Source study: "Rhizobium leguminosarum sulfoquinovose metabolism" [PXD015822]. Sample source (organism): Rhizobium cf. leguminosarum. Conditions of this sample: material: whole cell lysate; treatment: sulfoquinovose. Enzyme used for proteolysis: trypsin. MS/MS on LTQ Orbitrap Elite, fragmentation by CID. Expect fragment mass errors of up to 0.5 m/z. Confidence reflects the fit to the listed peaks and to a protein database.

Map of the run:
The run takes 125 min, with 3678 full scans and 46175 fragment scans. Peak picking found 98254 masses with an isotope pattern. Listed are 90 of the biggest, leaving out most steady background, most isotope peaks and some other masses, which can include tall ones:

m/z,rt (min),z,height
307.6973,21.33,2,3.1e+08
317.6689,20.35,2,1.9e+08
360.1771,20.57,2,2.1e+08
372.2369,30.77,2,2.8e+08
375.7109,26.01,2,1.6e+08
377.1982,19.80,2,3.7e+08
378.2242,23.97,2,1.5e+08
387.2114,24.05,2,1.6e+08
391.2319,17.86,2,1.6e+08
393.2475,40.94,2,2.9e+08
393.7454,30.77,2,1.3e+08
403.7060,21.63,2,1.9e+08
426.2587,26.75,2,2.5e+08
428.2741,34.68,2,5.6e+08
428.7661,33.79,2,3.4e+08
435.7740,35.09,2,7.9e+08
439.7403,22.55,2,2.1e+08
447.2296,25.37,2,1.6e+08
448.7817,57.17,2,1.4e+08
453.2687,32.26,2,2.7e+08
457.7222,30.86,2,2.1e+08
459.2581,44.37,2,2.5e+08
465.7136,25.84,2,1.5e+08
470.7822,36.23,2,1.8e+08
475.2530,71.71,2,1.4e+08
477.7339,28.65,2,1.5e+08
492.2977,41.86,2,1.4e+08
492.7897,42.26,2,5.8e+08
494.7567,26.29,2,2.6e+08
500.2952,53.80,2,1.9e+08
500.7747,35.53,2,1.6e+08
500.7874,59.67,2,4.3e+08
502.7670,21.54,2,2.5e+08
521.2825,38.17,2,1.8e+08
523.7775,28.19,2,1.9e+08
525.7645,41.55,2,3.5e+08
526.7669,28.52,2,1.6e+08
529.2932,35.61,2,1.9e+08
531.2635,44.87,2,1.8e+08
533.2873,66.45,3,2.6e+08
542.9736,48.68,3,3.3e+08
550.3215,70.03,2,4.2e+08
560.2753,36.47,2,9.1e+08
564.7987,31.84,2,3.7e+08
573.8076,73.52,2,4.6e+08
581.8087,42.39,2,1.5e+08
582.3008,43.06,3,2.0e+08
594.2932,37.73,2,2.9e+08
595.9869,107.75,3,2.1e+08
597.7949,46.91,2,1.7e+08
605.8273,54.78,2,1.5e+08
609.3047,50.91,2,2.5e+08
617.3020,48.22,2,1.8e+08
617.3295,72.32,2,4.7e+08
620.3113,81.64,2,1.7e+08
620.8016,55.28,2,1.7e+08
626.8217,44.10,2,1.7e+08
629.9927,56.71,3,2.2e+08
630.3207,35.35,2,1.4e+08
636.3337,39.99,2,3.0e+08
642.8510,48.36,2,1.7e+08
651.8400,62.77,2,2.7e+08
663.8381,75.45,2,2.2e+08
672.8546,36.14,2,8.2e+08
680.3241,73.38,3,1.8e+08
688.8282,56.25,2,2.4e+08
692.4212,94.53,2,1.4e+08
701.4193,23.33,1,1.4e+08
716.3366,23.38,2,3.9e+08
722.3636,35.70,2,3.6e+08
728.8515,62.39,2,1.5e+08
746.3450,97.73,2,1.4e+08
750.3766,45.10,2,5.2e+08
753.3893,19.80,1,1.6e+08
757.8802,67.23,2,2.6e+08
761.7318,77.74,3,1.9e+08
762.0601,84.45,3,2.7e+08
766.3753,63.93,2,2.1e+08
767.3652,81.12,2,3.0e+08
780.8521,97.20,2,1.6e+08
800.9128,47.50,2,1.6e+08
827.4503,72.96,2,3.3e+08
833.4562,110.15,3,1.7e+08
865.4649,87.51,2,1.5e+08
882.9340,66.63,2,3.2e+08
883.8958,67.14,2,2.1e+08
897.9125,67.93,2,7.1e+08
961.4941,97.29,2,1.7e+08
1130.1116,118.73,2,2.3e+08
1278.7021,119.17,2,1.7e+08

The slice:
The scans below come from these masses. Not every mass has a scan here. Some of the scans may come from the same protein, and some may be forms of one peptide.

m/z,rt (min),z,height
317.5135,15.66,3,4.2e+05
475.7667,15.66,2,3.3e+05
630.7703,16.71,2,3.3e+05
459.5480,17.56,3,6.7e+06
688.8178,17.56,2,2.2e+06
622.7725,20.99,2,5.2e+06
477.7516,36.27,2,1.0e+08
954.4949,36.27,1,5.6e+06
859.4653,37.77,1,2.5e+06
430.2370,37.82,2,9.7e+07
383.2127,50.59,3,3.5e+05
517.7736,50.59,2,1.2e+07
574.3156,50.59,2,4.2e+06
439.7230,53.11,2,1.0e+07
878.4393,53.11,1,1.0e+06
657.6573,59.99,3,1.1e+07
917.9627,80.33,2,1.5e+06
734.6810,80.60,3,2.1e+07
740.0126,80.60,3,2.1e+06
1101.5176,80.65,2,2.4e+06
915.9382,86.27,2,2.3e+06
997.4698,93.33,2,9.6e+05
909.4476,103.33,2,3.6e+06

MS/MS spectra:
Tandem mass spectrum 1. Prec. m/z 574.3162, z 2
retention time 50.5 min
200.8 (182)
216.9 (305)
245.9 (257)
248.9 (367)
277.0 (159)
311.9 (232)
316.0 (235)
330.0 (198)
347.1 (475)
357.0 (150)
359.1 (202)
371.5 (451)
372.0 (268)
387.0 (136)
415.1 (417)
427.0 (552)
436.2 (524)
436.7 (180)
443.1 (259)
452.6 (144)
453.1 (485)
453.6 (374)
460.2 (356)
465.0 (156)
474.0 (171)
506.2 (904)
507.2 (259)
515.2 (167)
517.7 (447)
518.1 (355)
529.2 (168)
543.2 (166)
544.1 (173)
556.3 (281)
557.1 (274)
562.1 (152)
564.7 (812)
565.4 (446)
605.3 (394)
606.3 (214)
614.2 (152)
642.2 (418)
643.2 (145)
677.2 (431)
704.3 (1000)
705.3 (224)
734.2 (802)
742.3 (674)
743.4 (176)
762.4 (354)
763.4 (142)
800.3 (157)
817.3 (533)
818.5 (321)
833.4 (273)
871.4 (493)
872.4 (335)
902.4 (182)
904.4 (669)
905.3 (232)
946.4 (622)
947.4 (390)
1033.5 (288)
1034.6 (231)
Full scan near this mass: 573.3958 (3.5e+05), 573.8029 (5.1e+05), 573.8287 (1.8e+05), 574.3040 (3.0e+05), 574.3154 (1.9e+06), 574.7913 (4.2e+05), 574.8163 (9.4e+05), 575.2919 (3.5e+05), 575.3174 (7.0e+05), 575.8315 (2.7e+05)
Match: LYEHVFLAR, firm
From: Small ribosomal subunit protein bS6 (rpsF, B5ZWC9, Rhizobium leguminosarum)
Identified fragments:
mz,ion
245.9,y2
359.1,y3
506.2,y4
605.3,y5
742.3,y6
871.4,y7
436.2,y7++
517.7,y8++
277.0,b2
543.2,b4
642.2,b5
902.4,b7
515.2,a4
614.2,a5
565.4,precursor-H2O++
507.2,y4 isotope
643.2,b5 isotope
743.4,y6 isotope
872.4,y7 isotope

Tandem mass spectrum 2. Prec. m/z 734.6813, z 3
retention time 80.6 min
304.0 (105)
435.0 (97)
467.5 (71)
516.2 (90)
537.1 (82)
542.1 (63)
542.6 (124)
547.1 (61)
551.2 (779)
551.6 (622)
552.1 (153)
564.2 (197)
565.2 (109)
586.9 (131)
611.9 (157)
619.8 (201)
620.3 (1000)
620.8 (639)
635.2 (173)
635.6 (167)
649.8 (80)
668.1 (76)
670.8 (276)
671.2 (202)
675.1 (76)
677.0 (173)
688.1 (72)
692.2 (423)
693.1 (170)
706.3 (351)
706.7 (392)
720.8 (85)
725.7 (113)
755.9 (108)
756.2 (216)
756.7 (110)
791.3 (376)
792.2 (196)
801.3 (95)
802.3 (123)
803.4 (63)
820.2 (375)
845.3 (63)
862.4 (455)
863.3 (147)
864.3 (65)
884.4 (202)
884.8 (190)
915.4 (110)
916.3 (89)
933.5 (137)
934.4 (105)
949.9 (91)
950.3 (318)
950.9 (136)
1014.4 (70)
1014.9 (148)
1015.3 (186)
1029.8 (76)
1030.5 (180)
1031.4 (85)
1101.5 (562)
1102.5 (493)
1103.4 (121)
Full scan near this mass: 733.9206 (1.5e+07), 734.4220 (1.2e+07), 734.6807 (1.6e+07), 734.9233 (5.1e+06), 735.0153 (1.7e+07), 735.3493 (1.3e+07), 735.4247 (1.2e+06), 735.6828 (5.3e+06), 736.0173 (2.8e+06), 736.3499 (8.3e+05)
Match: AHYALMDIDAPAAAVQEMER, firm
From: Small ribosomal subunit protein bS6 (rpsF, B5ZWC9, Rhizobium leguminosarum)
Identified fragments:
mz,ion
304.0,y2
435.0,y3
564.2,y4
692.2,y5
791.3,y6
862.4,y7
933.5,y8
586.9,y11++
802.3,b7
915.4,b8
1030.5,b9
670.8,b13++
706.7,b14++
755.9,b15++
820.2,b16++
884.4,b17++
950.3,b18++
1014.9,b19++
547.1,y4-NH3
845.3,y7-NH3
551.2,y10++ or b10++
635.2,b12++ or y12-H2O++
1101.5,y10 or b10
693.1,y5 isotope
792.2,y6 isotope
803.4,b7 isotope
863.3,y7 isotope
934.4,y8 isotope
1031.4,b9 isotope

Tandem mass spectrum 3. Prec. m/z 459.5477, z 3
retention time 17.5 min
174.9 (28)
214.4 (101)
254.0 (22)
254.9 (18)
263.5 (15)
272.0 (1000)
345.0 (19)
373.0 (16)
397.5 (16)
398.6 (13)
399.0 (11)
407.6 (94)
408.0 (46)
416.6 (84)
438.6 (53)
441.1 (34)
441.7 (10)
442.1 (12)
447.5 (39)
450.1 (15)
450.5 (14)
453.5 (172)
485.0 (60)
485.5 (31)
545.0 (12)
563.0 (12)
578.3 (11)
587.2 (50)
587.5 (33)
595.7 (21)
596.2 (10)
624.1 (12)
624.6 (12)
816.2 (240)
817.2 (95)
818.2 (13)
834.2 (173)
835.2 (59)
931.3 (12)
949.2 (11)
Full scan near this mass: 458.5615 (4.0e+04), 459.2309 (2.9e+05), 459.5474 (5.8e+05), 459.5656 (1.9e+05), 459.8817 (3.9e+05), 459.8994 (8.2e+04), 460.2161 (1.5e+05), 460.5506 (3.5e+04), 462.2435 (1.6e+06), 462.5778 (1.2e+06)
Match: EGGFGDRDDRPR, firm
From: a variant or close relative of Small ribosomal subunit protein bS6 (rpsF, B5ZWC9, Rhizobium leguminosarum)
Identified fragments:
mz,ion
174.9,y1
272.0,y2
214.4,y3++
407.6,y6++
595.7,y10++
416.6,y11+++
834.2,b8
254.0,y2-H2O
816.2,b8-H2O
453.5,precursor-H2O+++
817.2,b8-H2O isotope
835.2,b8 isotope

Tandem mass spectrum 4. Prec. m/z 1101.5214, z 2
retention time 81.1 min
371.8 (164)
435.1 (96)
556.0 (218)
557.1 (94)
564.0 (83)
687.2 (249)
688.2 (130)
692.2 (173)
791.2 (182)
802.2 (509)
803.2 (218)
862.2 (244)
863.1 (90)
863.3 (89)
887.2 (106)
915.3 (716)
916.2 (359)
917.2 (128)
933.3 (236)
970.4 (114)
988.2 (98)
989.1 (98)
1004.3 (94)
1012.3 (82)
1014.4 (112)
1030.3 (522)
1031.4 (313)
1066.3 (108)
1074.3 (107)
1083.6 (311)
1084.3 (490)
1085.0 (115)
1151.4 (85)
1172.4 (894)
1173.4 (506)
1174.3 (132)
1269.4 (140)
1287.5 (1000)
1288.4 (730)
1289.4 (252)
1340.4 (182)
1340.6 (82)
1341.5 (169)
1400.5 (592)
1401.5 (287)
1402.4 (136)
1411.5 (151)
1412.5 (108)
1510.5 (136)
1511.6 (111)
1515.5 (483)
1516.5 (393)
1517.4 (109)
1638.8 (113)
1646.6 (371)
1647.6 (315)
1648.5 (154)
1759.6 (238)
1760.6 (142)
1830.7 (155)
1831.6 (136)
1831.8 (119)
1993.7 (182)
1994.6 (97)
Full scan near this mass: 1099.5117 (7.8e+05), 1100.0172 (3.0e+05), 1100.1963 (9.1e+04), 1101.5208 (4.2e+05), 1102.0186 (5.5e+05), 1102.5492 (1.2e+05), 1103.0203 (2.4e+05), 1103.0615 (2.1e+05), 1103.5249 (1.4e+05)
Same neutral mass as scan 2, in a different charge state. Recurring here: scan 2's b9, b19++, y3, y4, y5, y6, y7 and y8.
Match: AHYALMDIDAPAAAVQEMER, firm
From: Small ribosomal subunit protein bS6 (rpsF, B5ZWC9, Rhizobium leguminosarum)
Identified fragments:
mz,ion
435.1,y3
564.0,y4
692.2,y5
791.2,y6
862.2,y7
933.3,y8
1004.3,y9
1172.4,y11
1287.5,y12
1400.5,y13
1515.5,y14
1646.6,y15
1759.6,y16
1830.7,y17
1993.7,y18
1066.3,y19++
556.0,b5
687.2,b6
802.2,b7
915.3,b8
1030.3,b9
1269.4,b12
1340.4,b13
1411.5,b14
1510.5,b15
1014.4,b19++
1012.3,b9-H2O
887.2,a8
1084.3,y10-NH3 or b10-NH3
557.1,b5 isotope
688.2,b6 isotope
803.2,b7 isotope
863.1,y7 isotope
916.2,b8 isotope
1031.4,b9 isotope
1173.4,y11 isotope
1288.4,y12 isotope
1401.5,y13 isotope
1412.5,b14 isotope
1511.6,b15 isotope
1516.5,y14 isotope
1647.6,y15 isotope
1760.6,y16 isotope
1831.6,y17 isotope
1994.6,y18 isotope

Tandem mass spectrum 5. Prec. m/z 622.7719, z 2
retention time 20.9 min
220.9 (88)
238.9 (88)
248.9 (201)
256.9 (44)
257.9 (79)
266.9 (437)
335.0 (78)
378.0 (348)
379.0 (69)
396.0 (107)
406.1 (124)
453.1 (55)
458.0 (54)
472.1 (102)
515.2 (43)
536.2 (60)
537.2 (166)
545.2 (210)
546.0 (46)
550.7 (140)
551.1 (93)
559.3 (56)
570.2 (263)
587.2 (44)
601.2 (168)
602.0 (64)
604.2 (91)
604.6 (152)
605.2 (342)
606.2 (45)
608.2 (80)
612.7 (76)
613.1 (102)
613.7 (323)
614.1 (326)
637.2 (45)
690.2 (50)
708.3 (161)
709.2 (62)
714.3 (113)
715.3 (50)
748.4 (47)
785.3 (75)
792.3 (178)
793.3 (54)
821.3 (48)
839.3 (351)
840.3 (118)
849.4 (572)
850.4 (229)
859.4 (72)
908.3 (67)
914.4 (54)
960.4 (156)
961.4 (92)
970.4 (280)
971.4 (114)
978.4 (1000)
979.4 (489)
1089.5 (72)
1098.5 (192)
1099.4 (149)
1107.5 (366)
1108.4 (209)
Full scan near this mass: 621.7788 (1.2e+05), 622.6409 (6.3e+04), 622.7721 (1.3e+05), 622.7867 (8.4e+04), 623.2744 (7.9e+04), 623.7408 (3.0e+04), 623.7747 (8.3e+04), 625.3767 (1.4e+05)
Match: HEEGPSAMMQK, firm
From: Small ribosomal subunit protein bS6 (rpsF, B5ZWC9, Rhizobium leguminosarum)
Identified fragments:
mz,ion
406.1,y3
537.2,y4
608.2,y5
792.3,y7
849.4,y8
978.4,y9
1107.5,y10
396.0,b3
453.1,b4
637.2,b6
708.3,b7
839.3,b8
970.4,b9
1098.5,b10
960.4,y9-H2O
1089.5,y10-H2O
545.2,y10-H2O++
690.2,b7-H2O
821.3,b8-H2O
614.1,precursor-H2O++
709.2,b7 isotope
793.3,y7 isotope
840.3,b8 isotope
850.4,y8 isotope
961.4,y9-H2O isotope
971.4,b9 isotope
979.4,y9 isotope
1099.4,b10 isotope
1108.4,y10 isotope

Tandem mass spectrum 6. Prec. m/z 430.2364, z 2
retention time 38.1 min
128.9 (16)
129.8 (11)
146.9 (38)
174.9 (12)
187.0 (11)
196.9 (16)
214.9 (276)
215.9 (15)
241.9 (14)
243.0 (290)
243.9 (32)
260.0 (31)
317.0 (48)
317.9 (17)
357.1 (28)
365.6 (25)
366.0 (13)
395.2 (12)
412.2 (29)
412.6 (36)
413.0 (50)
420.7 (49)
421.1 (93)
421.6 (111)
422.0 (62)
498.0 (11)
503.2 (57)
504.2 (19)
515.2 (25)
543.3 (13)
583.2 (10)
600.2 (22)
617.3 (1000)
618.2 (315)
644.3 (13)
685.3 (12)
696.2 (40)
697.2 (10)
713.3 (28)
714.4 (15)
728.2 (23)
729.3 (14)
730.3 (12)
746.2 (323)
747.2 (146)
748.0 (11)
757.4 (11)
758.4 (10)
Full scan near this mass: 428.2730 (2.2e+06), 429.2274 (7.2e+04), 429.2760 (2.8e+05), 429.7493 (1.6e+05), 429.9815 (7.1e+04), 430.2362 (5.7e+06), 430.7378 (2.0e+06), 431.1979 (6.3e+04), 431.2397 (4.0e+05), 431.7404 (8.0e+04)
Match: IENWGLK, firm
From: Small ribosomal subunit protein bS6 (rpsF, B5ZWC9, Rhizobium leguminosarum)
Identified fragments:
mz,ion
146.9,y1
260.0,y2
317.0,y3
503.2,y4
617.3,y5
746.2,y6
243.0,b2
357.1,b3
713.3,b6
728.2,y6-H2O
696.2,b6-NH3
214.9,a2
515.2,a4
421.1,precursor-H2O++
504.2,y4 isotope
618.2,y5 isotope
697.2,b6-NH3 isotope
714.4,b6 isotope
747.2,y6 isotope

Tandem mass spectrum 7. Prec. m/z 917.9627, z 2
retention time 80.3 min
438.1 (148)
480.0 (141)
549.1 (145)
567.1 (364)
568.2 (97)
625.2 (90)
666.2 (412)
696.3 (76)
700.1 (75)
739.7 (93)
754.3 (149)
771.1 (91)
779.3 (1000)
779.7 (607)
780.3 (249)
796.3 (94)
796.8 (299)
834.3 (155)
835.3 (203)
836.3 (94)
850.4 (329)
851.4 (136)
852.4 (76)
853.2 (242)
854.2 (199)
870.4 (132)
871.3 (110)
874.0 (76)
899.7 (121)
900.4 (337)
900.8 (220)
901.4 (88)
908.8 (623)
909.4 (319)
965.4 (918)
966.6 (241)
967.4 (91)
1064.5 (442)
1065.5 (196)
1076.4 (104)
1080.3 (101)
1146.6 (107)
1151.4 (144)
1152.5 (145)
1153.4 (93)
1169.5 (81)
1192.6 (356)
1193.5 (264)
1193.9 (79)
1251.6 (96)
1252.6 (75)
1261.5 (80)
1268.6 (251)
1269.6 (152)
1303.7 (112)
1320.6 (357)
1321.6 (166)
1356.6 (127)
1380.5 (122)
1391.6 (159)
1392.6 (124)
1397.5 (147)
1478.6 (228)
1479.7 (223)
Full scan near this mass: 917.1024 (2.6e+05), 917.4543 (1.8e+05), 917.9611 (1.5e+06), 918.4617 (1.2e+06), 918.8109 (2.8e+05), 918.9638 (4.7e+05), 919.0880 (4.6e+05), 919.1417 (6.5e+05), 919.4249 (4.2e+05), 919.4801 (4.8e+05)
Match: QDISAQQVDALVEQYK, firm
From: Small ribosomal subunit protein bS6 (rpsF, B5ZWC9, Rhizobium leguminosarum)
Identified fragments:
mz,ion
438.1,y3
567.1,y4
666.2,y5
779.3,y6
850.4,y7
965.4,y8
1064.5,y9
1192.6,y10
1320.6,y11
1391.6,y12
696.3,y12++
1478.6,y13
739.7,y13++
796.3,y14++
771.1,b7
870.4,b8
1169.5,b11
1268.6,b12
1397.5,b13
549.1,y4-H2O
625.2,b6-H2O
754.3,b7-NH3
1151.4,b11-H2O
1152.5,b11-NH3
1251.6,b12-NH3
908.8,precursor-H2O++
568.2,y4 isotope
851.4,y7 isotope
966.6,y8 isotope
1065.5,y9 isotope
1153.4,b11-NH3 isotope
1193.5,y10 isotope
1252.6,b12-NH3 isotope
1269.6,b12 isotope
1321.6,y11 isotope
1392.6,y12 isotope
1479.7,y13 isotope

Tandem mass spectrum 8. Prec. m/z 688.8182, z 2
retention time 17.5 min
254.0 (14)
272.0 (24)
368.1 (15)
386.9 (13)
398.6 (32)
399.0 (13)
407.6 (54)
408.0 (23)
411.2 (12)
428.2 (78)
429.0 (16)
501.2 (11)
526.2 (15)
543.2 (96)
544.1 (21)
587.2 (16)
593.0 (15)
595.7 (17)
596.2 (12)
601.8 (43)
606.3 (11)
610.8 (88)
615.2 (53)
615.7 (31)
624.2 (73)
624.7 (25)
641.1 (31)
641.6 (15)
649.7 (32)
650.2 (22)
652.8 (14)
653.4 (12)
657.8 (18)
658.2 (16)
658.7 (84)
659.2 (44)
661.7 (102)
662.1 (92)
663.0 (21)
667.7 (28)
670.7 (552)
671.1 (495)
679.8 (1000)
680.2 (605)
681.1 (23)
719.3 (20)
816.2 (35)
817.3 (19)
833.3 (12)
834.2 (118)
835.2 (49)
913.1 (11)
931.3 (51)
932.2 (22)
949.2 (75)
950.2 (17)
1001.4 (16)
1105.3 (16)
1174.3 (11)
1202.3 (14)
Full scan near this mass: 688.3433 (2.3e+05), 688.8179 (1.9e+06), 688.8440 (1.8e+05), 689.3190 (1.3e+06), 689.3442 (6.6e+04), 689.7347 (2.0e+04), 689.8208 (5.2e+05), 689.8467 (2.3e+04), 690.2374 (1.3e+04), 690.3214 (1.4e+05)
The same neutral mass as scan 3, in a different charge state and at about the same time. The peaks in common include that scan's b8, y2 and y6++.
Match: EGGFGDRDDRPR, firm
From: a variant or close relative of Small ribosomal subunit protein bS6 (rpsF, B5ZWC9, Rhizobium leguminosarum)
Identified fragments:
mz,ion
272.0,y2
428.2,y3
543.2,y4
658.2,y5
407.6,y6++
624.2,y11++
719.3,b7
834.2,b8
949.2,b9
1105.3,b10
641.1,y5-NH3
398.6,y6-H2O++
615.2,y11-H2O++
816.2,b8-H2O
931.3,b9-H2O
679.8,precursor-H2O++
429.0,y3 isotope
544.1,y4 isotope
835.2,b8 isotope
950.2,b9 isotope

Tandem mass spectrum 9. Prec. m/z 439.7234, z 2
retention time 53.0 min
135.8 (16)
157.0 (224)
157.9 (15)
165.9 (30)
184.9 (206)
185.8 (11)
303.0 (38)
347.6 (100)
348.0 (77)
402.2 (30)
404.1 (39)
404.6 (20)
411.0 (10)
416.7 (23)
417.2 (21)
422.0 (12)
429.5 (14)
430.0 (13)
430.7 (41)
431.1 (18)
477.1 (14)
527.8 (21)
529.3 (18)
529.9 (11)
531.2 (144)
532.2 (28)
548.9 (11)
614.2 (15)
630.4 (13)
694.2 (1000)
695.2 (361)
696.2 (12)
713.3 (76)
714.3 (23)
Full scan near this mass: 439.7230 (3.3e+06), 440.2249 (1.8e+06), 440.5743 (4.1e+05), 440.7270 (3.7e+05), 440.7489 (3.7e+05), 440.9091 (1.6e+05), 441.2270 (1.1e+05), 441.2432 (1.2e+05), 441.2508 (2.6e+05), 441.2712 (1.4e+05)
Match: ALYEHVF, firm
From: Small ribosomal subunit protein bS6 (rpsF, B5ZWC9, Rhizobium leguminosarum)
Identified fragments:
mz,ion
165.9,y1
402.2,y3
531.2,y4
694.2,y5
347.6,y5++
404.1,y6++
184.9,b2
348.0,b3
713.3,b6
157.0,a2
430.7,precursor-H2O++
532.2,y4 isotope
695.2,y5 isotope
714.3,b6 isotope

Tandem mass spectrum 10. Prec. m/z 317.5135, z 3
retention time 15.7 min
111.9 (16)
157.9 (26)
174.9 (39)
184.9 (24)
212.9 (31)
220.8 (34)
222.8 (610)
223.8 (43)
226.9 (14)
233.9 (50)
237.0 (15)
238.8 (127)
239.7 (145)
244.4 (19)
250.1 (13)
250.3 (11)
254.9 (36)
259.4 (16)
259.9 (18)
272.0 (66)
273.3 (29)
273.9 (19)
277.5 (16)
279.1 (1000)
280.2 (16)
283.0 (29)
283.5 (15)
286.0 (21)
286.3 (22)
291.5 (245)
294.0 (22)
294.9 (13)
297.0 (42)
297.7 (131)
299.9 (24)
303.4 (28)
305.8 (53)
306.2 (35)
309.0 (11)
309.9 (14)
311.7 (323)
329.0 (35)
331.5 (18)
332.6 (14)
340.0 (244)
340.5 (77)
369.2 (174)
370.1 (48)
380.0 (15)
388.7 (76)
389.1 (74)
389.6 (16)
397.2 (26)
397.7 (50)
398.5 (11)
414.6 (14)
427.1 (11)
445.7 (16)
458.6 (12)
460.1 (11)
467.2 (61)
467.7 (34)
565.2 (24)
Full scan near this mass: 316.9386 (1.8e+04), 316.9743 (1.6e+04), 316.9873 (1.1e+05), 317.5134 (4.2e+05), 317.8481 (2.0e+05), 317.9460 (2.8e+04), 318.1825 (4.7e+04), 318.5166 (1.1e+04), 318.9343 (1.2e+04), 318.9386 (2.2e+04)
Match: DRGPRPPR, good
From: Small ribosomal subunit protein bS6 (rpsF, B5ZWC9, Rhizobium leguminosarum)
Identified fragments:
mz,ion
369.2,y3
279.1,y7+++
329.0,b3
291.5,b5++
388.7,b7++
340.0,y6++ or b6++
370.1,y3 isotope

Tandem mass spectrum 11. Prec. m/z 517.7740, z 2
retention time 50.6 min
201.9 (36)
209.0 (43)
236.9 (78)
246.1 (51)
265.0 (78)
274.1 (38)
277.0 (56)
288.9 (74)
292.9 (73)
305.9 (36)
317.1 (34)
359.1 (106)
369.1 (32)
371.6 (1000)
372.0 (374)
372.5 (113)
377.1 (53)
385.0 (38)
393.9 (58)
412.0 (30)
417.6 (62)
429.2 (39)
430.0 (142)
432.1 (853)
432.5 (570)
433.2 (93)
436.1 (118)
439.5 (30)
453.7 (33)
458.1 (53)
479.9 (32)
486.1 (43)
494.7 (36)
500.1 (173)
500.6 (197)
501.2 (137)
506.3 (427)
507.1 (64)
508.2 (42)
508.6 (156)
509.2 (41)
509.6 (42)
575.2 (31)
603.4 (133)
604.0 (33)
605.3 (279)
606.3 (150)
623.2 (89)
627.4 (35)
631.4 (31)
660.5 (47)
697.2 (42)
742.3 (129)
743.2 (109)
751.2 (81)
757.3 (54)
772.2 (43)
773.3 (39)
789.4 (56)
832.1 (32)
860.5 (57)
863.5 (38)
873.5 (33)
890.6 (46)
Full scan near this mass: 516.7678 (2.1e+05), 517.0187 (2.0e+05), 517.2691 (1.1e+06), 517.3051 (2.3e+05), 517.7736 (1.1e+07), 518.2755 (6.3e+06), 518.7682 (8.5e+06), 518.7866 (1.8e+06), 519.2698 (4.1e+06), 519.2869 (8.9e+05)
Compared with scan 1, the neutral mass is about 113.08 Da lighter. The two peak together, so the shorter may have broken off the longer in the ion source. The peaks in common include scan 1's y2, y3, y4, y5, y6 and y7++. Shifted by that mass: that scan's b4 to 430.0 (b3 here), b7 to 789.4 (b6 here).
Match: YEHVFLAR, firm
From: Small ribosomal subunit protein bS6 (rpsF, B5ZWC9, Rhizobium leguminosarum)
Identified fragments:
mz,ion
246.1,y2
359.1,y3
506.3,y4
605.3,y5
742.3,y6
371.6,y6++
436.1,y7++
292.9,b2
430.0,b3
789.4,b6
412.0,b3-H2O
265.0,a2
508.6,precursor-H2O++
507.1,y4 isotope

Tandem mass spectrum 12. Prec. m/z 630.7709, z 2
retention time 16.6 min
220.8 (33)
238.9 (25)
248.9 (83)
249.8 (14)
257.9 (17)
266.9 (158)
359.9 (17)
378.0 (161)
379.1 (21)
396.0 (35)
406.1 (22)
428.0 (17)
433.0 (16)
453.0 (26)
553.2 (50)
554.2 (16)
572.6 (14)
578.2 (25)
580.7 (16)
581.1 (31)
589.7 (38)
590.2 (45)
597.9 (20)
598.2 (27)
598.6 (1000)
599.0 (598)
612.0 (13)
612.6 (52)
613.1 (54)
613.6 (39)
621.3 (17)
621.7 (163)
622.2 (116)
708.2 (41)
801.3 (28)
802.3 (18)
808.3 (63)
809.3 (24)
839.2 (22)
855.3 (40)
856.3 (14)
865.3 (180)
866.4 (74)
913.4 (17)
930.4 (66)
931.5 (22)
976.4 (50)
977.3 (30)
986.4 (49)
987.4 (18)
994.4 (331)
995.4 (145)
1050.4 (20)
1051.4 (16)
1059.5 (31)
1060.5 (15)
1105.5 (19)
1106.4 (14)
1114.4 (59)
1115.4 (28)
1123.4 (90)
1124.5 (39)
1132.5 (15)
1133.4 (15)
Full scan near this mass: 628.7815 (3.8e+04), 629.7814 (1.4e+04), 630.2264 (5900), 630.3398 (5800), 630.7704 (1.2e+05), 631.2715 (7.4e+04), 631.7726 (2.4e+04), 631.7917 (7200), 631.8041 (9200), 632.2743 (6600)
Relative to scan 5, the neutral mass is about 16.00 Da heavier. Shared peaks include that scan's b3, b4, b7 and y3. Moved by the same mass: that scan's b8 to 855.3, b9 to 986.4, b10 to 1114.4, y4 to 553.2, y7 to 808.3.
Match: HEEGPSAM[+15.9949]MQK, good; HEEGPSAMM[+15.9949]QK, speculative
From: Small ribosomal subunit protein bS6 (rpsF, B5ZWC9, Rhizobium leguminosarum)
Identified fragments for the first candidate:
mz,ion
406.1,y3
553.2,y4
808.3,y7
865.3,y8
994.4,y9
1123.4,y10
266.9,b2
396.0,b3
453.0,b4
708.2,b7
855.3,b8
986.4,b9
1114.4,b10
976.4,y9-H2O
378.0,b3-H2O
621.7,precursor-H2O++
554.2,y4 isotope
809.3,y7 isotope
856.3,b8 isotope
866.4,y8 isotope
987.4,b9 isotope
995.4,y9 isotope
1115.4,b10 isotope
1124.5,y10 isotope

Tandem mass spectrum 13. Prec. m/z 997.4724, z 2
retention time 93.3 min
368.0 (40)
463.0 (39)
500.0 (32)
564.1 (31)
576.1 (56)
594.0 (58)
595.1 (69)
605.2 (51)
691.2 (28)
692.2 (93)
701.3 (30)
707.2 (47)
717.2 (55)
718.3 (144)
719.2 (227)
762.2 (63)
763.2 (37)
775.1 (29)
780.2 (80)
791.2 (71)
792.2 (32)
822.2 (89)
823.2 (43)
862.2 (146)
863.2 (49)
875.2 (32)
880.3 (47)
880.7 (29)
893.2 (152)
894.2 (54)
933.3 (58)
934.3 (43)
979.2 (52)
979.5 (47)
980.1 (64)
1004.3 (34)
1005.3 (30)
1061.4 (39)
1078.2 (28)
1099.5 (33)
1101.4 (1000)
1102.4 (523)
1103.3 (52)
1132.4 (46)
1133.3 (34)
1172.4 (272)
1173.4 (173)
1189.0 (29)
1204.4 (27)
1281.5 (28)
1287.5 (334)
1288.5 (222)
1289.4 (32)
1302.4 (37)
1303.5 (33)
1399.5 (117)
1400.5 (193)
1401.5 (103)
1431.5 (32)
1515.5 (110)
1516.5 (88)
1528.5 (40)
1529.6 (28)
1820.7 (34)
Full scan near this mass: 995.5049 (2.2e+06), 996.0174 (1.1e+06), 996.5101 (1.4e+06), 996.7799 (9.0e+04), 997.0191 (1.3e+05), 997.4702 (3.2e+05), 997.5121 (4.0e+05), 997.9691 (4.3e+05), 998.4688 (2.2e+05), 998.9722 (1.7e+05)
Against scan 2, the neutral mass is about 208.09 Da lighter. The peaks in common include scan 2's y4, y5, y6, y7 and y8. Shifted by that mass: scan 2's b7 to 594.0 (b5 here), b8 to 707.2 (b6 here), b9 to 822.2 (b7 here).
Match: YALMDIDAPAAAVQEMER, firm
From: Small ribosomal subunit protein bS6 (rpsF, B5ZWC9, Rhizobium leguminosarum)
Identified fragments:
mz,ion
564.1,y4
692.2,y5
791.2,y6
862.2,y7
933.3,y8
1004.3,y9
1101.4,y10
1172.4,y11
1287.5,y12
1400.5,y13
1515.5,y14
880.3,y16++
594.0,b5
707.2,b6
822.2,b7
893.2,b8
1061.4,b10
1132.4,b11
1302.4,b13
576.1,b5-H2O
875.2,b8-H2O
792.2,y6 isotope
823.2,b7 isotope
863.2,y7 isotope
894.2,b8 isotope
934.3,y8 isotope
1102.4,y10 isotope
1133.3,b11 isotope
1173.4,y11 isotope
1288.5,y12 isotope
1303.5,b13 isotope
1401.5,y13 isotope
1516.5,y14 isotope

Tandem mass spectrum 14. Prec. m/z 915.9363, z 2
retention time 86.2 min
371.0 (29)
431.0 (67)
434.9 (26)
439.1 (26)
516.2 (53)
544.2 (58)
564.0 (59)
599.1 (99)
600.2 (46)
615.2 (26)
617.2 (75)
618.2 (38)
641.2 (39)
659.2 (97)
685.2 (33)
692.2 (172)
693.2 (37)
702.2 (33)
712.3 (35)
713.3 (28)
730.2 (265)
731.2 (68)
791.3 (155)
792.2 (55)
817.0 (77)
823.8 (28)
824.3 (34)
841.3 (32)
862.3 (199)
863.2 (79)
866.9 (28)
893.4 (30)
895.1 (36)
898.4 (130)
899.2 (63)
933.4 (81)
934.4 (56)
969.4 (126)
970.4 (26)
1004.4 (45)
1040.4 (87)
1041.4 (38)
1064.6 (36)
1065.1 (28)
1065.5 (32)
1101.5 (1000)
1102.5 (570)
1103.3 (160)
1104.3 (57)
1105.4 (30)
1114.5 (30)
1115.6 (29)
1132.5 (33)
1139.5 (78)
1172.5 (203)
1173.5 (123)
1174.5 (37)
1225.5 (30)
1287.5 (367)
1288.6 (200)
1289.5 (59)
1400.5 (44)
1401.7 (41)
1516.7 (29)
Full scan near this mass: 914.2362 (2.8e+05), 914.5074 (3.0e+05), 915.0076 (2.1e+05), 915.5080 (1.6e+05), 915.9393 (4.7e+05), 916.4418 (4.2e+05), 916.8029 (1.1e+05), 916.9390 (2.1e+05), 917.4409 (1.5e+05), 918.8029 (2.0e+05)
Compared with scan 13, this peptide measures about 163.07 Da lighter. The peaks in common include that scan's y6, y7, y8, y9, y10, y11, y12 and y13. Moved by the same mass: that scan's b5 to 431.0 (b4 here), b6 to 544.2 (b5 here), b7 to 659.2 (b6 here), b8 to 730.2 (b7 here), b10 to 898.4 (b9 here).
Match: ALMDIDAPAAAVQEMER, firm
From: Small ribosomal subunit protein bS6 (rpsF, B5ZWC9, Rhizobium leguminosarum)
Identified fragments:
mz,ion
564.0,y4
692.2,y5
791.3,y6
862.3,y7
933.4,y8
1004.4,y9
1101.5,y10
1172.5,y11
1287.5,y12
1400.5,y13
823.8,y15++
431.0,b4
544.2,b5
659.2,b6
730.2,b7
898.4,b9
969.4,b10
1040.4,b11
1139.5,b12
641.2,b6-H2O
712.3,b7-H2O
516.2,a5
702.2,a7
693.2,y5 isotope
731.2,b7 isotope
792.2,y6 isotope
863.2,y7 isotope
899.2,b9 isotope
934.4,y8 isotope
970.4,b10 isotope
1041.4,b11 isotope
1102.5,y10 isotope
1173.5,y11 isotope
1288.6,y12 isotope
1401.7,y13 isotope

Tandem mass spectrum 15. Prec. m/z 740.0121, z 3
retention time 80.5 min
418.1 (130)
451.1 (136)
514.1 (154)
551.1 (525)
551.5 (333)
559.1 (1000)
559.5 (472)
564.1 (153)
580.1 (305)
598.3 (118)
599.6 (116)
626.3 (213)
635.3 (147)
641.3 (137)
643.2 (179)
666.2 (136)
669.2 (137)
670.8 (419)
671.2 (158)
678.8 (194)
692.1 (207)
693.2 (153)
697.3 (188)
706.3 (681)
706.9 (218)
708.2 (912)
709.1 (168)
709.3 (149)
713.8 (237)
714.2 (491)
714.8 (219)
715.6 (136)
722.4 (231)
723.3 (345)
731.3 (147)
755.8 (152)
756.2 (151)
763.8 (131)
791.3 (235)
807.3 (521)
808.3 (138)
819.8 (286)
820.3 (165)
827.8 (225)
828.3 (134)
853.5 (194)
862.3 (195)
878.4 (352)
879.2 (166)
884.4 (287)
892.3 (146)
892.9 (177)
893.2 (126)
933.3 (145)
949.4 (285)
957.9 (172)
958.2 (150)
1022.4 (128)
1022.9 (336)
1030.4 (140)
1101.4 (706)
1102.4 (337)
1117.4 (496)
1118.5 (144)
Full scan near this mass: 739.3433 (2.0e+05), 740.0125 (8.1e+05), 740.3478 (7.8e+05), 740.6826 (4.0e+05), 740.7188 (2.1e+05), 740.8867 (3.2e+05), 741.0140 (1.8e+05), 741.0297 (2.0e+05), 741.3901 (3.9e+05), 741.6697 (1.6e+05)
Relative to scan 4, the neutral mass is about 15.99 Da heavier. The peaks in common include that scan's b9. Moved by the same mass: that scan's y3 to 451.1, y4 to 580.1, y5 to 708.2, y6 to 807.3, y7 to 878.4.
Match: AHYALMDIDAPAAAVQEM[+15.9949]ER, firm
From: Small ribosomal subunit protein bS6 (rpsF, B5ZWC9, Rhizobium leguminosarum)
Identified fragments:
mz,ion
451.1,y3
580.1,y4
708.2,y5
807.3,y6
878.4,y7
949.4,y8
1117.4,y10
559.1,y10++
1030.4,b9
1101.4,b10
551.1,b10++
599.6,b11++
635.3,b12++
670.8,b13++
706.3,b14++
755.8,b15++
819.8,b16++
884.4,b17++
957.9,b18++
1022.9,b19++
669.2,b6-H2O
697.3,b14-H2O++
709.1,y5 isotope
808.3,y6 isotope
879.2,y7 isotope
1102.4,b10 isotope
1118.5,y10 isotope

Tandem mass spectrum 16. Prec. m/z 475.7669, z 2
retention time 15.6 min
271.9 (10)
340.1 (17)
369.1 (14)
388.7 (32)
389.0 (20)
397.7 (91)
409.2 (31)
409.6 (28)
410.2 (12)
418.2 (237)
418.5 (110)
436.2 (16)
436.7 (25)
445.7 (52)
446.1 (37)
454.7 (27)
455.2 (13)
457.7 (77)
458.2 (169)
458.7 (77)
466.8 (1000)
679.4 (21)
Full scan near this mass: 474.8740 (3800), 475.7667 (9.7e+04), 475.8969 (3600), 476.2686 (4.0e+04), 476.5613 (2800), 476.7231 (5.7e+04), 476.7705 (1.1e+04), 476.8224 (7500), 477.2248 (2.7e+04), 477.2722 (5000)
Match: DRGPRPPR, good
From: Small ribosomal subunit protein bS6 (rpsF, B5ZWC9, Rhizobium leguminosarum)
Identified fragments:
mz,ion
369.1,y3
418.2,y7++
409.2,b4-NH3
466.8,precursor-H2O++

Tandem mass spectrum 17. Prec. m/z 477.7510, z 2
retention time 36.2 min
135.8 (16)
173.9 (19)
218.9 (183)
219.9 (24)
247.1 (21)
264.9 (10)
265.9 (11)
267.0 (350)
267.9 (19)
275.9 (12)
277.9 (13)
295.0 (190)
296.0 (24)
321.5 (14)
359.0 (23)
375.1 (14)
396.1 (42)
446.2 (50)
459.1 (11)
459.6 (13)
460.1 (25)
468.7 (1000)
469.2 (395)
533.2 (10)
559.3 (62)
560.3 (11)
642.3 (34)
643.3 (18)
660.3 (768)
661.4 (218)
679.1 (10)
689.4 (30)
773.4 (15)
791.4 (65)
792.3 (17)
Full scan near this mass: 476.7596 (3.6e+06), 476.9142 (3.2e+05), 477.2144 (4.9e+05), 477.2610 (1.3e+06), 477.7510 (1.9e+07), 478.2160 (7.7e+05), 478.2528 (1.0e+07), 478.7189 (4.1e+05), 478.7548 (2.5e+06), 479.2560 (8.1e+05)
Match: YMTIAVEK, firm
From: Small ribosomal subunit protein bS6 (rpsF, B5ZWC9, Rhizobium leguminosarum)
Identified fragments:
mz,ion
375.1,y3
446.2,y4
559.3,y5
660.3,y6
791.4,y7
295.0,b2
396.1,b3
642.3,y6-H2O
267.0,a2
468.7,precursor-H2O++
560.3,y5 isotope
661.4,y6 isotope
792.3,y7 isotope

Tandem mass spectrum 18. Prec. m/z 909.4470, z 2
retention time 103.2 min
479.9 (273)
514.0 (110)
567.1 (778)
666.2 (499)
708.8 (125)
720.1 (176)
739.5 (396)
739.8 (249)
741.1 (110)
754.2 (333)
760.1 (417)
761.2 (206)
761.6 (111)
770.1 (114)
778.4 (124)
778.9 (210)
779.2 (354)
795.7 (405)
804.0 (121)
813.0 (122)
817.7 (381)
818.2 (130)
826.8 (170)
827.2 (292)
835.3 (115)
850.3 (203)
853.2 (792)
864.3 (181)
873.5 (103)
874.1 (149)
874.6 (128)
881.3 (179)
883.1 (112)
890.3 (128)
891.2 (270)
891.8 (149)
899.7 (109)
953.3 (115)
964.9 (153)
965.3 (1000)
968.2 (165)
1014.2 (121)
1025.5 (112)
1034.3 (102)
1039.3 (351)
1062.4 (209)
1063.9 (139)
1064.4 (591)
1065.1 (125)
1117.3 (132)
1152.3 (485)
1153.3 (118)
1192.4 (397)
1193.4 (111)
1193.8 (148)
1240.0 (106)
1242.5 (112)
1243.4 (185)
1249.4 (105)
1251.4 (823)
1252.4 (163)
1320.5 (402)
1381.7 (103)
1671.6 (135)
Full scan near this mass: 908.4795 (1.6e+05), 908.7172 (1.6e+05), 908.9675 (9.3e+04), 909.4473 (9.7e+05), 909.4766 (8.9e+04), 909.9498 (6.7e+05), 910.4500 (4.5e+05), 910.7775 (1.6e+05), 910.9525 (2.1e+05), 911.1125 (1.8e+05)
Against scan 7, the neutral mass is about 17.03 Da lighter. The peaks in common include that scan's y5, y6, y7, y8, y9, y10, y11 and y13++. Shifted by that mass: scan 7's b7 to 754.2, b8 to 853.2, b11 to 1152.3, b12 to 1251.4.
Match: [-17.0265]-QDISAQQVDALVEQYK, firm
From: Small ribosomal subunit protein bS6 (rpsF, B5ZWC9, Rhizobium leguminosarum)
Identified fragments:
mz,ion
567.1,y4
666.2,y5
779.2,y6
850.3,y7
965.3,y8
1064.4,y9
1192.4,y10
1320.5,y11
739.5,y13++
754.2,b7
853.2,b8
968.2,b9
1039.3,b10
1152.3,b11
1251.4,b12
1671.6,b15
479.9,b5-H2O
835.3,b8-H2O
1153.3,b11 isotope
1193.4,y10 isotope
1252.4,b12 isotope

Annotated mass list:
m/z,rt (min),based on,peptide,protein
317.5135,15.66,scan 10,DRGPRPPR,rpsF
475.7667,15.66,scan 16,DRGPRPPR,rpsF
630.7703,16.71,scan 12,HEEGPSAM[+15.9949]MQK (site uncertain),rpsF
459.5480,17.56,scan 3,EGGFGDRDDRPR,a variant or close relative of rpsF
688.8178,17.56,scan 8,EGGFGDRDDRPR,a variant or close relative of rpsF
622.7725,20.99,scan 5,HEEGPSAMMQK,rpsF
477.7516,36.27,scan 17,YMTIAVEK,rpsF
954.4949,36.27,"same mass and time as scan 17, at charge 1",YMTIAVEK,rpsF
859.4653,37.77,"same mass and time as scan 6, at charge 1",IENWGLK,rpsF
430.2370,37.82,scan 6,IENWGLK,rpsF
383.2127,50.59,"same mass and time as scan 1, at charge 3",LYEHVFLAR,rpsF
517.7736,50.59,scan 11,YEHVFLAR,rpsF
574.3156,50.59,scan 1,LYEHVFLAR,rpsF
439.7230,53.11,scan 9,ALYEHVF,rpsF
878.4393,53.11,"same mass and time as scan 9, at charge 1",ALYEHVF,rpsF
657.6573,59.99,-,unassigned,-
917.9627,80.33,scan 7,QDISAQQVDALVEQYK,rpsF
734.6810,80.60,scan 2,AHYALMDIDAPAAAVQEMER,rpsF
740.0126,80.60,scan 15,AHYALMDIDAPAAAVQEM[+15.9949]ER,rpsF
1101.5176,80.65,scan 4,AHYALMDIDAPAAAVQEMER,rpsF
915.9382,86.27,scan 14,ALMDIDAPAAAVQEMER,rpsF
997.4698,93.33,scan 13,YALMDIDAPAAAVQEMER,rpsF
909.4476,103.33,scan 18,[-17.0265]-QDISAQQVDALVEQYK,rpsF

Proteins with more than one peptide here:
- Scans 1, 2, 3, 4, 5, 6, 7, 8, 9, 10, 11, 12, 13, 14, 15, 16, 17 and 18: 12 peptides of Small ribosomal subunit protein bS6 (rpsF, B5ZWC9, Rhizobium leguminosarum) or of its close relatives.